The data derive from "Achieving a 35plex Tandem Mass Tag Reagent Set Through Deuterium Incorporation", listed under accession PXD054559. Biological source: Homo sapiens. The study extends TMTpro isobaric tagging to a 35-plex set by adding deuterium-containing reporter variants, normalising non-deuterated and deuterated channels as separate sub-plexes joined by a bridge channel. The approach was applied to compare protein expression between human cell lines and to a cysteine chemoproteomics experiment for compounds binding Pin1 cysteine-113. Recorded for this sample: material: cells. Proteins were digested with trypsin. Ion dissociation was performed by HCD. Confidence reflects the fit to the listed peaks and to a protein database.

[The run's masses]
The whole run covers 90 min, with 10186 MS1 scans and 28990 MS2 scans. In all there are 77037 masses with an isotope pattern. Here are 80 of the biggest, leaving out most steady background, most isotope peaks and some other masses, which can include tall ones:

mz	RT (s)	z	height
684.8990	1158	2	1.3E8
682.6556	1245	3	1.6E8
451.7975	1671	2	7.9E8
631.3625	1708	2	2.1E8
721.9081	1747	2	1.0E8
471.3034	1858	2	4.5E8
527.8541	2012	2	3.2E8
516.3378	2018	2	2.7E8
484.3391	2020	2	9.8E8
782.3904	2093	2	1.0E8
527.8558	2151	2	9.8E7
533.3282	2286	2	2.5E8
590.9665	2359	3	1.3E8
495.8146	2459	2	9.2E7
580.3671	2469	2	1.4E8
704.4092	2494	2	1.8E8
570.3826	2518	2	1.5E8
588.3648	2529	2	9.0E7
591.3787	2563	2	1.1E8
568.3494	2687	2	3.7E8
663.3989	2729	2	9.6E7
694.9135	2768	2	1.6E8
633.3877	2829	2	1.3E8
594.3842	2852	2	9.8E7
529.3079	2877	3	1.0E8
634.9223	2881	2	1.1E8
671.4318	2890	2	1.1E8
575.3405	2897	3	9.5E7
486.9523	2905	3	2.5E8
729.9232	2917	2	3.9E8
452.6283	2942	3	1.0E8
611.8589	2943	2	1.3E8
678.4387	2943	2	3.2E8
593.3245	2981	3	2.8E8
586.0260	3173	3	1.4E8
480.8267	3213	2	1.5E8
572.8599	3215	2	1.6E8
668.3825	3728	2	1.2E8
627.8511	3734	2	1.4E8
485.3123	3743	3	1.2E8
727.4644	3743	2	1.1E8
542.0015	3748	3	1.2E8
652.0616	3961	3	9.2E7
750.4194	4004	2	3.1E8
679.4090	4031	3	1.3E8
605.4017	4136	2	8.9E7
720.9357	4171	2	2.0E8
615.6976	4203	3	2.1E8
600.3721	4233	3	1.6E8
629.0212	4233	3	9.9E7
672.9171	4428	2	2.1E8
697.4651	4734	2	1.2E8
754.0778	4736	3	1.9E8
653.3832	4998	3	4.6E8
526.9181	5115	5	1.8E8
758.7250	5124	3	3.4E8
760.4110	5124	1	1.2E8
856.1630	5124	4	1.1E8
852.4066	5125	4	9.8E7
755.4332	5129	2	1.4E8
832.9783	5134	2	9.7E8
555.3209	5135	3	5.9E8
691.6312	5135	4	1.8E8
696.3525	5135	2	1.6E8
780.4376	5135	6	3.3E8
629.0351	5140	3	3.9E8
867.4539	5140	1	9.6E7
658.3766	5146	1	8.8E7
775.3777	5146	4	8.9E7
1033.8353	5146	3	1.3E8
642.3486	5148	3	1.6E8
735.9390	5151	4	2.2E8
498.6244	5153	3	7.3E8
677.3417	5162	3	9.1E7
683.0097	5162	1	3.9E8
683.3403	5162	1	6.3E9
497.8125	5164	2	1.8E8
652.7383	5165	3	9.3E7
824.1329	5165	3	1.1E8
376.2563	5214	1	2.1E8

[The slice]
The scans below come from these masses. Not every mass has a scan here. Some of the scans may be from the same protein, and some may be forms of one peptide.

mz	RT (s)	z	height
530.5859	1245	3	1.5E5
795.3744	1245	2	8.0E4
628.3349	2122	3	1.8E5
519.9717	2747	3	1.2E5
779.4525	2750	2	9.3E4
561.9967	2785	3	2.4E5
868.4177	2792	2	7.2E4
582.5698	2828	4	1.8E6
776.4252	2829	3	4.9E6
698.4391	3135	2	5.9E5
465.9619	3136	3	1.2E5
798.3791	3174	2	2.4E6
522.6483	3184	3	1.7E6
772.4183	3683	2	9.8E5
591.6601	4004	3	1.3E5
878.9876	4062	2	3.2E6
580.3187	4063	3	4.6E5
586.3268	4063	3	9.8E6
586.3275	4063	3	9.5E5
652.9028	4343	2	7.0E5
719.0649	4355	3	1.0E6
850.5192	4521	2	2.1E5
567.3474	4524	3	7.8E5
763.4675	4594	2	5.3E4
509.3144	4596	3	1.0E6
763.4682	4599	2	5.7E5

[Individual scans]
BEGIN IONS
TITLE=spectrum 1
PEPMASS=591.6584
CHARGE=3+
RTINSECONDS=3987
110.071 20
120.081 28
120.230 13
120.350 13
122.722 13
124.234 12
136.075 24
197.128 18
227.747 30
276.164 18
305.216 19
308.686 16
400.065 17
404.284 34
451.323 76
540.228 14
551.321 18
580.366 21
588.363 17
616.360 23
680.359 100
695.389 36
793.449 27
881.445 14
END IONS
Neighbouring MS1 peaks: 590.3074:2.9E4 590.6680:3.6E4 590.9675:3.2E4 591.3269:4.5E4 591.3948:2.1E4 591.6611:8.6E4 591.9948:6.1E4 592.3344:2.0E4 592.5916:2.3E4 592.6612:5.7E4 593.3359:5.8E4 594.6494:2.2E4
Sequence: (+304.21)-VM(+15.99)EIVDADEK(+304.21)
Estimated confidence: 99%
Source protein: FACT complex subunit SPT16 (SUPT16H, Q9Y5B9)
Peak identities:
680.359	b3
451.323	y1
695.389	y3
404.284	b1
793.449	b4
580.366	y2
305.216	whole tag
551.321	b2
881.445	y5

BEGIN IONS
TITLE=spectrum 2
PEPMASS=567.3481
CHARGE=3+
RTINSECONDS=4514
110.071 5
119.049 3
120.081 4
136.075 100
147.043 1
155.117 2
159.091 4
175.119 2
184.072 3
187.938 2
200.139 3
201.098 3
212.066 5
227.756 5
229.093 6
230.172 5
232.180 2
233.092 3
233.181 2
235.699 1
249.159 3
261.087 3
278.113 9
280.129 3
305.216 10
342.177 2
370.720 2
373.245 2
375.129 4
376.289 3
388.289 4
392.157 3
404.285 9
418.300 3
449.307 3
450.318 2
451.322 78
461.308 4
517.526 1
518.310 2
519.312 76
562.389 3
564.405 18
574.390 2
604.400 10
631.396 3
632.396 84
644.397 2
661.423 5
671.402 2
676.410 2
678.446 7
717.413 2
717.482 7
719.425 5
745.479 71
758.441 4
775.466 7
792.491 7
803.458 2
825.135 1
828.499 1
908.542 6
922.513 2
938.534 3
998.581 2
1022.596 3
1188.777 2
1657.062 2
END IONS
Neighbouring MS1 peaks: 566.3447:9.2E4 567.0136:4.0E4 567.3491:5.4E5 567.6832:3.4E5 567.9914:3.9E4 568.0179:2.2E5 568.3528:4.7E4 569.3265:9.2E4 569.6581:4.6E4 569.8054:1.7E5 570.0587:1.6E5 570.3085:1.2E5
Sequence: (+304.21)-VDILYNNIK(+304.21)
Estimated confidence: 99%
Source protein: FACT complex subunit SPT16 (SUPT16H, Q9Y5B9)
Peak identities:
136.075	imm(Y)
632.396	b3
451.322	y1
519.312	b2
745.479	b4
564.405	y2
604.400	a3
305.216	whole tag
404.285	b1
278.113	int(YN)
775.466	y4-17
717.482	a4
678.446	y3
792.491	y4
229.093	int(NN)
908.542	b5
661.423	y3-17
1022.596	b6
376.289	a1
201.098	int(NN-28)
938.534	y5-17
392.157	int(YNN)
342.177	int(NNI)

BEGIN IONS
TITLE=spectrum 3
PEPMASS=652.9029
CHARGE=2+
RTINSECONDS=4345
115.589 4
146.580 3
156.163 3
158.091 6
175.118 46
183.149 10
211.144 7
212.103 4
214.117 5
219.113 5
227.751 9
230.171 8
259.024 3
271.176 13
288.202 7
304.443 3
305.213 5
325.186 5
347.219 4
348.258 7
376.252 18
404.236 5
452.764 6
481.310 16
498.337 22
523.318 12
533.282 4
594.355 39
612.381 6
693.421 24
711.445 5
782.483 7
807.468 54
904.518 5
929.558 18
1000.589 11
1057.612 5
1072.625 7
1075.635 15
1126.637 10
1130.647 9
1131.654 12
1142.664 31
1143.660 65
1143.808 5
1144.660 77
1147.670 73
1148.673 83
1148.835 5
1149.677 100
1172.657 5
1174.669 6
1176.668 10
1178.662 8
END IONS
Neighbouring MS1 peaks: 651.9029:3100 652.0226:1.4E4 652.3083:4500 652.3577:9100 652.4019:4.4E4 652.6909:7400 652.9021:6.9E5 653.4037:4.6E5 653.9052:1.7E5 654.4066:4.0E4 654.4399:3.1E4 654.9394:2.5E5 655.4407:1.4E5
Sequence: (+304.21)-AFAVNPLLR
Estimated confidence: 99%
Source protein: Ran GTPase-activating protein 1 (RANGAP1, P46060)
Peak identities:
807.468	b5
175.118	y1
594.355	b3
693.421	b4
498.337	y4
929.558	y8
376.252	b1
481.310	y4-17
271.176	y2-17
523.318	b2
348.258	a1
782.483	y7
288.202	y2
612.381	y5
158.091	y1-17
305.213	whole tag
904.518	b6
325.186	int(NPL)
711.445	y6

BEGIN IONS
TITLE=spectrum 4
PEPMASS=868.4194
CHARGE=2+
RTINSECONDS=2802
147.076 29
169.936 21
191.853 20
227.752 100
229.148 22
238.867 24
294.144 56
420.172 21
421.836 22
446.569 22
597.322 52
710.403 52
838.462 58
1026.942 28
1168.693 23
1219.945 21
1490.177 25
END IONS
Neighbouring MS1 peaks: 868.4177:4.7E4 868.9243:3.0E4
Sequence: (+304.21)-EYLQM(+15.99)AQNGSFQ
Estimated confidence: 90%
Source protein: Cysteine--tRNA ligase, cytoplasmic (CARS1, P49589)
Peak identities:
838.462	b4
294.144	y2
597.322	b2
710.403	b3
147.076	y1

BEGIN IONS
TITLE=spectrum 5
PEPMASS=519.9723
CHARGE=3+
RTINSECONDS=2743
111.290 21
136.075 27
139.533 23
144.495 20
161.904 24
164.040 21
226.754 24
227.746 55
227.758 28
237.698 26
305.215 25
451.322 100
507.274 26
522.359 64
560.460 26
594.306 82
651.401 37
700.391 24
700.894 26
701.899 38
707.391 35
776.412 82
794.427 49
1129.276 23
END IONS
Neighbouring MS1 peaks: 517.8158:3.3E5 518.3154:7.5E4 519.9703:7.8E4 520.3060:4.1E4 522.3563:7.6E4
Sequence: (+304.21)-SDSLSLEAK(+304.21)
Estimated confidence: 99%
Source protein: Very large A-kinase anchor protein (CRYBG3, Q68DQ2)
Peak identities:
451.322	y1
776.412	b5-18
594.306	b3
522.359	y2
794.427	b5
651.401	y3
707.391	b4
507.274	b2
305.215	whole tag

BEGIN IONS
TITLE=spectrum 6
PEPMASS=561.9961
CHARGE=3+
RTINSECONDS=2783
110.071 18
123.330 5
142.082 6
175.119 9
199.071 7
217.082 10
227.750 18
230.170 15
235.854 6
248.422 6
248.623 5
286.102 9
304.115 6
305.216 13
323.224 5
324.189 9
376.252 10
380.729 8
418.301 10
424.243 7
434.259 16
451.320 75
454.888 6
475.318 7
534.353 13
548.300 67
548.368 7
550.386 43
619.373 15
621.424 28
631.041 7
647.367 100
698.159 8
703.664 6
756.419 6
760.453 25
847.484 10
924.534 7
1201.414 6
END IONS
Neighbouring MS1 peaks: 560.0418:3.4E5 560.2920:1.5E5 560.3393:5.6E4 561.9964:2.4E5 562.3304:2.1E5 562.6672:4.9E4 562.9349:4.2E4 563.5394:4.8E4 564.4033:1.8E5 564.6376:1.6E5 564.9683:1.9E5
Sequence: (+304.21)-ENVLSSEAVK(+304.21)
Estimated confidence: 99%
Source protein: Very large A-kinase anchor protein (CRYBG3, Q68DQ2)
Peak identities:
647.367	b3
451.320	y1
548.300	b2
550.386	y2
621.424	y3
760.453	b4
434.259	b1
619.373	a3
305.216	whole tag
847.484	b5
217.082	int(SE)
286.102	int(SSE-18)
199.071	int(SE-18)
924.534	y6
304.115	int(SSE)

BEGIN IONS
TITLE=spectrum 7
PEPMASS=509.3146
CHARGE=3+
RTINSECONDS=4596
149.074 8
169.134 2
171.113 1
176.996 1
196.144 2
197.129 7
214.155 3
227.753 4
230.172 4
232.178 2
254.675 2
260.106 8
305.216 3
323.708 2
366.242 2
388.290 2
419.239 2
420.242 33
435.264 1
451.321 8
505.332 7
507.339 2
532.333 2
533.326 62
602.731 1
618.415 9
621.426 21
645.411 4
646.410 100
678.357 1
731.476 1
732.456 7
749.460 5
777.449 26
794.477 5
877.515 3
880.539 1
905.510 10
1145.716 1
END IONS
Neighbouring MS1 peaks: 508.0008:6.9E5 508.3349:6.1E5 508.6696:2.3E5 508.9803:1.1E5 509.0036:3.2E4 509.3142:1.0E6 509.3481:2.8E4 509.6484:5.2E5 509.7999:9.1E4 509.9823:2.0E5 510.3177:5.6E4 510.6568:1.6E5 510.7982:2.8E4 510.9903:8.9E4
Sequence: (+304.21)-DILMQIGK(+304.21)
Estimated confidence: 99%
Source protein: Dimethyladenosine transferase 2, mitochondrial (TFB2M, Q9H5Q4)
Peak identities:
646.410	b3
533.326	b2
420.242	b1
777.449	b4
621.426	y3
905.510	b5
618.415	a3
260.106	int(MQ)
451.321	y1
732.456	y4-17
505.332	a2
749.460	a4
877.515	a5
305.216	whole tag
254.675	y2^2
171.113	int(IG)
731.476	y4-18

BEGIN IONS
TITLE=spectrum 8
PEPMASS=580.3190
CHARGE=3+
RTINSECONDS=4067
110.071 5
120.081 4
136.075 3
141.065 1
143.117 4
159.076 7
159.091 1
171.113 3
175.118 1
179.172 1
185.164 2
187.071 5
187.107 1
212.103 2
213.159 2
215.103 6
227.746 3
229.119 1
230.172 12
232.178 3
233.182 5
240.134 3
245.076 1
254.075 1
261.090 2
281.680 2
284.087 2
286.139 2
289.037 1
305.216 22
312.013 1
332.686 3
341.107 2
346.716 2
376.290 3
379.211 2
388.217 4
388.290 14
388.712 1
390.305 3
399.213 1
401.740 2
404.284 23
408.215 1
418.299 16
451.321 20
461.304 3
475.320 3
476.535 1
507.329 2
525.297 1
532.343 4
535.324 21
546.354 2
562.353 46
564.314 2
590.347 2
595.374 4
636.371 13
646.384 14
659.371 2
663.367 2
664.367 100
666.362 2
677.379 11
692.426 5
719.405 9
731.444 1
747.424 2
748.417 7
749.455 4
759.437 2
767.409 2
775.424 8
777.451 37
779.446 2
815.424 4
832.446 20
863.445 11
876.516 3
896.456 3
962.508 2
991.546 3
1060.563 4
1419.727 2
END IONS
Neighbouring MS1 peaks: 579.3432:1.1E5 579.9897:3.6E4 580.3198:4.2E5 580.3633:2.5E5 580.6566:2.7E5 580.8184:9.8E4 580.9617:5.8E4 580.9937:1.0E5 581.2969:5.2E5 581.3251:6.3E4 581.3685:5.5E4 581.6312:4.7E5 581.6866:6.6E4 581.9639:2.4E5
Sequence: (+304.21)-VMEIVDADE(-18.01)K(+304.21)
Estimated confidence: 90%
Source protein: FACT complex subunit SPT16 (SUPT16H, Q9Y5B9)
Peak identities:
664.367	b3
562.353	y2
777.451	b4
404.284	b1
305.216	whole tag
535.324	b2
451.321	y1
636.371	a3
863.445	y5
677.379	y3
159.076	int(DA-28)
748.417	y4
215.103	int(VD)
187.071	int(DA)
749.455	a4
376.290	a1
991.546	b6
876.516	b5
261.090	int(ME)
185.164	int(IV-28)
213.159	int(IV)
507.329	a2
286.139	int(VDA)
659.371	y3-18
281.680	y2^2
962.508	y6
759.437	b4-18
187.107	int(VD-28)

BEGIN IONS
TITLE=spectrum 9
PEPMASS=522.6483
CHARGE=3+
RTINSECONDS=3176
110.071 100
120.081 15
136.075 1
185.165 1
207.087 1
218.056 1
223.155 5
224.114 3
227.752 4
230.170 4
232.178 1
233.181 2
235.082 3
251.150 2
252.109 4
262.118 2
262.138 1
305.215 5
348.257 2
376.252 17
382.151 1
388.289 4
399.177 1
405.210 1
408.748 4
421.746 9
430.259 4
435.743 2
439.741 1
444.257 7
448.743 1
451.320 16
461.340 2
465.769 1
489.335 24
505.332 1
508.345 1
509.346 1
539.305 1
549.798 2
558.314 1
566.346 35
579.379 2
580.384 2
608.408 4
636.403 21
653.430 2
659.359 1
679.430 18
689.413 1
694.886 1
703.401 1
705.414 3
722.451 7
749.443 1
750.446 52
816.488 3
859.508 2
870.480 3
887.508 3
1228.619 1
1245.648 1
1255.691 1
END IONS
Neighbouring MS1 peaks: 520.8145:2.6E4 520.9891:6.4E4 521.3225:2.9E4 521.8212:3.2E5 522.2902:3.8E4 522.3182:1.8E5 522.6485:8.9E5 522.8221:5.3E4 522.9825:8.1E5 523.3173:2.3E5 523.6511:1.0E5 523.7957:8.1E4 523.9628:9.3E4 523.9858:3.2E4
Sequence: (+304.21)-ALFNHIDK(+304.21)
Estimated confidence: 99%
Source protein: RNA polymerase II-associated protein 3 (RPAP3, Q9H6T3)
Peak identities:
110.071	imm(H)
750.446	b4
566.346	y2
489.335	b2
636.403	b3
679.430	y3
376.252	b1
451.320	y1
120.081	imm(F)
722.451	a4
444.257	b5^2
305.215	whole tag
223.155	int(HI-28)
408.748	y4^2
252.109	int(NH)
608.408	a3
224.114	int(NH-28)
887.508	b5
816.488	y4
870.480	b5-17
348.257	a1
435.743	b5-17^2
461.340	a2
262.118	int(FN)
549.798	b7-17^2
859.508	a5
251.150	int(HI)
539.305	y6^2
465.769	y5^2
558.314	b7^2
399.177	int(FNH)

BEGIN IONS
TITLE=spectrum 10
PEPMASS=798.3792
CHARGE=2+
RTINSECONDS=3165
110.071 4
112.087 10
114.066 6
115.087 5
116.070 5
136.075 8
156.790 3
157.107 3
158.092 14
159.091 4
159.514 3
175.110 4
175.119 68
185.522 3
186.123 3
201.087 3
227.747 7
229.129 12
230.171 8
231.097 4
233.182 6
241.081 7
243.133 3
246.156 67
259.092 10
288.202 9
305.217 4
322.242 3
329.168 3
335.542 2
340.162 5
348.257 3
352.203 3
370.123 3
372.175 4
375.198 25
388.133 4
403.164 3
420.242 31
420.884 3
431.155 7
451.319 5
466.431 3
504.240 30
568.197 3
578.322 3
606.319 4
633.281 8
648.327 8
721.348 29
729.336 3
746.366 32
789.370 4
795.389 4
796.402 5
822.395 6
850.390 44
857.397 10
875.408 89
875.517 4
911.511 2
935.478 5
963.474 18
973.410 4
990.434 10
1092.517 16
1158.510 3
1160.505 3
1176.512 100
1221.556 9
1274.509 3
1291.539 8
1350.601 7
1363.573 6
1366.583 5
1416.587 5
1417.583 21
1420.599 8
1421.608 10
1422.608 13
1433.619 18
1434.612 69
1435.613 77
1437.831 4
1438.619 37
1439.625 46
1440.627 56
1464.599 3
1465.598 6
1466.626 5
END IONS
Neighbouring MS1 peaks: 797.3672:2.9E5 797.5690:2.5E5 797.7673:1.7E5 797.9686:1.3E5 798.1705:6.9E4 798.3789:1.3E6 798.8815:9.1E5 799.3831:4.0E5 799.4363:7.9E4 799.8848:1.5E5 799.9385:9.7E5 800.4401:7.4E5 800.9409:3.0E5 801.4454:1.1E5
Sequence: (+304.21)-DWDELEEEAR
Estimated confidence: 99%
Source protein: FACT complex subunit SPT16 (SUPT16H, Q9Y5B9)
Peak identities:
1176.512	y9
875.408	y7
175.119	y1
246.156	y2
850.390	b4
746.366	y6
420.242	b1
504.240	y4
721.348	b3
375.198	y3
963.474	b5
1092.517	b6
158.092	y1-17
229.129	y2-17
990.434	y8
857.397	y7-18
112.087	imm(R-17)
259.092	int(EE)
1221.556	b7
633.281	y5
431.155	int(WDE)
241.081	int(EE-18)
1350.601	b8
822.395	a4
935.478	a5
159.091	imm(W)
606.319	b2
372.175	int(ELE)
231.097	int(EE-28)
973.410	y8-17
388.133	int(EEE)
789.370	precursor-18^2
201.087	int(EA)
243.133	int(EL)
157.107	y1-18
578.322	a2
729.336	y6-17
1158.510	y9-18
370.123	int(EEE-18)

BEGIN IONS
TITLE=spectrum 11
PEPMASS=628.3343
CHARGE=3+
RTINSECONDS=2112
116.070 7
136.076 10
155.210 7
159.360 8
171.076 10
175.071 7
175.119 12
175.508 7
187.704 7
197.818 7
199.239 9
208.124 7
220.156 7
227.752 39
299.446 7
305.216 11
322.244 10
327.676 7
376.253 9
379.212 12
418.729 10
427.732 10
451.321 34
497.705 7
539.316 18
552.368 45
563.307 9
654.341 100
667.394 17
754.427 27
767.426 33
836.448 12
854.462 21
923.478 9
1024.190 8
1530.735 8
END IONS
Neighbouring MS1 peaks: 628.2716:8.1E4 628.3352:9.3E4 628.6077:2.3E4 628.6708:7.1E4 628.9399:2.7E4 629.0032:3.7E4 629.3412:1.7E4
Sequence: (+304.21)-AYDLSSSTSDTK(+304.21)
Estimated confidence: 99%
Source protein: Very large A-kinase anchor protein (CRYBG3, Q68DQ2)
Peak identities:
654.341	b3
552.368	y2
451.321	y1
767.426	b4
754.427	y4
854.462	b5
539.316	b2
667.394	y3
836.448	b5-18
305.216	whole tag
136.076	imm(Y)
376.253	b1
923.478	b6-18
175.071	int(SS)

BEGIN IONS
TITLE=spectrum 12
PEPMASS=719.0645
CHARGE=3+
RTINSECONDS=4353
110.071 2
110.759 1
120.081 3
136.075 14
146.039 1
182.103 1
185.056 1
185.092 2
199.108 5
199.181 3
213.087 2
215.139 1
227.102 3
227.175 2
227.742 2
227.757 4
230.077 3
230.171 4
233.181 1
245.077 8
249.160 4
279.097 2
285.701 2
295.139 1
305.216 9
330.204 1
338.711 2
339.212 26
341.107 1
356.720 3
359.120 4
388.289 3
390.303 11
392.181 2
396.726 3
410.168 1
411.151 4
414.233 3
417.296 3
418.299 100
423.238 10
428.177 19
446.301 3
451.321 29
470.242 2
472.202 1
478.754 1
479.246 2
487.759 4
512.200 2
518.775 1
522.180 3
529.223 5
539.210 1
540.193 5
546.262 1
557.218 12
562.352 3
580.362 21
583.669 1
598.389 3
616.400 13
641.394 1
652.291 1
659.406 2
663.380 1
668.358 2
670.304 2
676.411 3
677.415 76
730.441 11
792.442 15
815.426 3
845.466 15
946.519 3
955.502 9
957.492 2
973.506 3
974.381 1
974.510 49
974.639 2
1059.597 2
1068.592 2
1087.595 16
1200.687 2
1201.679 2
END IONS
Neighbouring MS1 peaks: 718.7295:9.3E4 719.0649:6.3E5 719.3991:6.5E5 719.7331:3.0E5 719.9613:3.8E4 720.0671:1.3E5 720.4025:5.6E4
Sequence: (+304.21)-IPTNDELLYDPEK(+304.21)
Estimated confidence: 99%
Source protein: E2F-associated phosphoprotein (EAPP, Q56P03)
Peak identities:
418.299	b1
677.415	y3
974.510	b6
451.321	y1
339.212	y3^2
580.362	y2
428.177	int(PTND)
1087.595	b7
845.466	b5
792.442	y4
136.075	imm(Y)
616.400	b3
557.218	int(PTNDE)
730.441	b4
390.303	a1
305.216	whole tag
955.502	y5
245.077	int(DE)
199.108	int(PT)
359.120	int(NDE)
227.102	int(PE)
562.352	y2-18
199.181	int(LL-28)
396.726	y4^2
598.389	b3-18
230.077	int(ND)
946.519	a6
279.097	int(YD)
1059.597	a7
227.175	int(LL)
670.304	int(PTNDEL)
392.181	int(LYD)
957.492	b6-17
1200.687	b8
213.087	int(DP)
185.092	int(DP-28)
1068.592	y6
659.406	y3-18
472.202	int(NDEL)
330.204	y3-18^2
341.107	int(NDE-18)

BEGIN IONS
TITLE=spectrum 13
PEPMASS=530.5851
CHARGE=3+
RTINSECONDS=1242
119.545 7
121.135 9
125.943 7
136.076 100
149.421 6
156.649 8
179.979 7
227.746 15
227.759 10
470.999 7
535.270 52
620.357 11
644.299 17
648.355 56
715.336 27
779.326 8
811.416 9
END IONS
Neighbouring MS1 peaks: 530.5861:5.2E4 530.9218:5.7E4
Sequence: (+304.21)-DDLYAEQM(+15.99)ER
Estimated confidence: 85%
Source protein: FACT complex subunit SPT16 (SUPT16H, Q9Y5B9)
Peak identities:
136.076	imm(Y)
648.355	b3
535.270	b2
715.336	y6-64
644.299	y5-64
620.357	a3
811.416	b4
779.326	y6

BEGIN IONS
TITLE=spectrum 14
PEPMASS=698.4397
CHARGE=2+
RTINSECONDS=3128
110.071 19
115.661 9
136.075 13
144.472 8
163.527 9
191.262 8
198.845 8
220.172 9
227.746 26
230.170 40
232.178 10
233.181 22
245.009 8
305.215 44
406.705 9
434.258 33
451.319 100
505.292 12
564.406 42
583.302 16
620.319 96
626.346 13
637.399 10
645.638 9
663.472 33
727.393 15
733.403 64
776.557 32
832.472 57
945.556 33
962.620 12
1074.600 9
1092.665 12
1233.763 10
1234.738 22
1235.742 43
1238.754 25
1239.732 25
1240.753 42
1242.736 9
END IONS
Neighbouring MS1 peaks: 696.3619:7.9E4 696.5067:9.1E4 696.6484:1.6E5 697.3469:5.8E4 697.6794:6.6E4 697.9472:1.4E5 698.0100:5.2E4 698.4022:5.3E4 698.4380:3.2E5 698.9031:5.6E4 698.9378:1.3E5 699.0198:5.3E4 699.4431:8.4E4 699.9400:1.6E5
Sequence: (+304.21)-EADIVIK(+304.21)
Estimated confidence: 99%
Source protein: RNA polymerase II-associated protein 3 (RPAP3, Q9H6T3)
Peak identities:
451.319	y1
620.319	b3
733.403	b4
832.472	b5
305.215	whole tag
564.406	y2
663.472	y3
434.258	b1
945.556	b6
776.557	y4
962.620	y6
505.292	b2

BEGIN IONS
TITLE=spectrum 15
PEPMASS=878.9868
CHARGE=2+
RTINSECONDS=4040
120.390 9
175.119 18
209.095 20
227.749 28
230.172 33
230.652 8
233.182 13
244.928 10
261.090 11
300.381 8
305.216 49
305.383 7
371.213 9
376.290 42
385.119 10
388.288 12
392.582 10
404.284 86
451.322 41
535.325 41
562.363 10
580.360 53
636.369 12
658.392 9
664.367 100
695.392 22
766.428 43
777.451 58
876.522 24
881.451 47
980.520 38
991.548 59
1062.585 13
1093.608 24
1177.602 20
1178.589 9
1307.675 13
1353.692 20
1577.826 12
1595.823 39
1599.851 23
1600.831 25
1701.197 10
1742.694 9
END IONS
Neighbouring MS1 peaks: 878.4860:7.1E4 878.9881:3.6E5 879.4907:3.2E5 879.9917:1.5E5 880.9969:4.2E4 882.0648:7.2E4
Against scan 1, this peptide measures about 15.99 Da lighter. Recurring here: that scan's b1, y1, y2, y3 and y5. Moved by the same mass: that scan's b2 to 535.325, b3 to 664.367, b4 to 777.451.
Sequence: (+304.21)-VMEIVDADEK(+304.21)
Estimated confidence: 99%
Source protein: FACT complex subunit SPT16 (SUPT16H, Q9Y5B9)
Peak identities:
664.367	b3
404.284	b1
991.548	b6
777.451	b4
580.360	y2
305.216	whole tag
881.451	y5
766.428	y4
376.290	a1
451.322	y1
535.325	b2
980.520	y6
876.522	b5
1093.608	y7
695.392	y3
1177.602	b8
1353.692	y9
1062.585	b7
636.369	a3
261.090	int(ME)

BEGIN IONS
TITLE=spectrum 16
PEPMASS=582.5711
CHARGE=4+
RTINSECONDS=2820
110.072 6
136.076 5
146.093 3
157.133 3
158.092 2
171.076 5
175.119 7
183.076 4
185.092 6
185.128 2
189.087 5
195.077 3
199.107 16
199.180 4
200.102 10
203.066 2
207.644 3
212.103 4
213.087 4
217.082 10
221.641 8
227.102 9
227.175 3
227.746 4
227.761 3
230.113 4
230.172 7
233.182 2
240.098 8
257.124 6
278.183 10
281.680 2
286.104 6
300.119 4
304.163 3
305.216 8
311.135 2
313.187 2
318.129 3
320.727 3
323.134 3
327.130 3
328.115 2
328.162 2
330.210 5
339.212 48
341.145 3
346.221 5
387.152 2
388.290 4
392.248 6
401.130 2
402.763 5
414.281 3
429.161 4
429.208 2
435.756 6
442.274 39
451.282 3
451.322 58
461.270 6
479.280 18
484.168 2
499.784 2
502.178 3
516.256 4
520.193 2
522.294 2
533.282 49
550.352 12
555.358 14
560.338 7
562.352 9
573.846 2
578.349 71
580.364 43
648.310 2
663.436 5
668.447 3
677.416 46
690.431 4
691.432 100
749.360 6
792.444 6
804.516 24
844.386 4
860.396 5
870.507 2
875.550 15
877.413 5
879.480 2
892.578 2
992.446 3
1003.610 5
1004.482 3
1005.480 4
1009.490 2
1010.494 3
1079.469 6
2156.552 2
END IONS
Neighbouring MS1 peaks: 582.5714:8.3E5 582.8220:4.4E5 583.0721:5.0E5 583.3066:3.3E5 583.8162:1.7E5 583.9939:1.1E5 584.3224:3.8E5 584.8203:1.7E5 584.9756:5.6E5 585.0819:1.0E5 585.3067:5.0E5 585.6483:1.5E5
Sequence: (+304.21)-SSVLIAQQTDTSDPEK(+304.21)
Estimated confidence: 99%
Source protein: Ran GTPase-activating protein 1 (RANGAP1, P46060)
Peak identities:
691.432	b4
578.349	b3
451.322	y1
339.212	y3^2
677.416	y3
580.364	y2
804.516	b5
479.280	b2
199.107	int(PE-28)
875.550	b6
550.352	a3
200.102	int(AQ)
217.082	int(TD)
227.102	int(PE)
562.352	y2-18
305.216	whole tag
560.338	b3-18
392.248	b1
185.092	int(DP-28)
257.124	int(QQ)
461.270	b2-18
792.444	y4
189.087	int(TS)
171.076	int(TS-18)
663.436	a4
1003.610	b7
330.210	y3-18^2
429.161	int(SDPE)
199.180	int(LI-28)
213.087	int(DP)
212.103	int(QT-18)
300.119	int(SDP)
230.113	int(QT)
451.282	a2
318.129	int(TDT)
157.133	int(IA-28)
227.175	int(LI)
203.066	int(SD)
281.680	y2-18^2
879.480	y5
328.162	int(AQQ)
313.187	int(IAQ)
429.208	int(AQQT)
185.128	int(IA)

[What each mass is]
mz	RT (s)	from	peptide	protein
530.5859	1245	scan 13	(+304.21)-DDLYAEQM(+15.99)ER	SUPT16H
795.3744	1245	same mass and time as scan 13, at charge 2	(+304.21)-DDLYAEQM(+15.99)ER	SUPT16H
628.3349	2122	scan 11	(+304.21)-AYDLSSSTSDTK(+304.21)	CRYBG3
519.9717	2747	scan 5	(+304.21)-SDSLSLEAK(+304.21)	CRYBG3
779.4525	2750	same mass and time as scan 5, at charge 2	(+304.21)-SDSLSLEAK(+304.21)	CRYBG3
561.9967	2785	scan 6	(+304.21)-ENVLSSEAVK(+304.21)	CRYBG3
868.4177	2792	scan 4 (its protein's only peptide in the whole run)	(+304.21)-EYLQM(+15.99)AQNGSFQ	CARS1 (rests on one peptide)
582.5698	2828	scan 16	(+304.21)-SSVLIAQQTDTSDPEK(+304.21)	RANGAP1
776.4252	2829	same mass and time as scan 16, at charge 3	(+304.21)-SSVLIAQQTDTSDPEK(+304.21)	RANGAP1
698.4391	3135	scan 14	(+304.21)-EADIVIK(+304.21)	RPAP3
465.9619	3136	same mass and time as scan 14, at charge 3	(+304.21)-EADIVIK(+304.21)	RPAP3
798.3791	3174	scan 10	(+304.21)-DWDELEEEAR	SUPT16H
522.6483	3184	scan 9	(+304.21)-ALFNHIDK(+304.21)	RPAP3
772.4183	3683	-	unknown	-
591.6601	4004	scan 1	(+304.21)-VM(+15.99)EIVDADEK(+304.21)	SUPT16H
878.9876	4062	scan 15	(+304.21)-VMEIVDADEK(+304.21)	SUPT16H
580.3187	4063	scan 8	(+304.21)-VMEIVDADE(-18.01)K(+304.21)	SUPT16H
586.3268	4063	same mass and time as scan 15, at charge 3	(+304.21)-VMEIVDADEK(+304.21)	SUPT16H
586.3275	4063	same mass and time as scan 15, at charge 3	(+304.21)-VMEIVDADEK(+304.21)	SUPT16H
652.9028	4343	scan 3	(+304.21)-AFAVNPLLR	RANGAP1
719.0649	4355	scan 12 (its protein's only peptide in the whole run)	(+304.21)-IPTNDELLYDPEK(+304.21)	EAPP (rests on one peptide)
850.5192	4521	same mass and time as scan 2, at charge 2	(+304.21)-VDILYNNIK(+304.21)	SUPT16H
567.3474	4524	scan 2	(+304.21)-VDILYNNIK(+304.21)	SUPT16H
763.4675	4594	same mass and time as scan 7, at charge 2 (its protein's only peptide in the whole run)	(+304.21)-DILMQIGK(+304.21)	TFB2M (rests on one peptide)
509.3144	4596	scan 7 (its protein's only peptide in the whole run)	(+304.21)-DILMQIGK(+304.21)	TFB2M (rests on one peptide)
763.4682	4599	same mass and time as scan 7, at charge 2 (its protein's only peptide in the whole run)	(+304.21)-DILMQIGK(+304.21)	TFB2M (rests on one peptide)

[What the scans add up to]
- Scans 1, 2, 8, 10, 13 and 15: 4 peptides of FACT complex subunit SPT16 (SUPT16H, Q9Y5B9). These scans cover residues 202-211, 697-705, 761-770 and 989-998 of its 1047 residues.
- Scans 3 and 16: 2 peptides of Ran GTPase-activating protein 1 (RANGAP1, P46060). These scans cover residues 231-239 and 453-468 of its 587 residues.
- Scans 5, 6 and 11: 3 peptides of Very large A-kinase anchor protein (CRYBG3, Q68DQ2). These scans cover residues 63-72, 98-109 and 800-808 of its 2970 residues.
- Scans 9 and 14: 2 peptides of RNA polymerase II-associated protein 3 (RPAP3, Q9H6T3). These scans cover residues 258-264 and 641-648 of its 665 residues.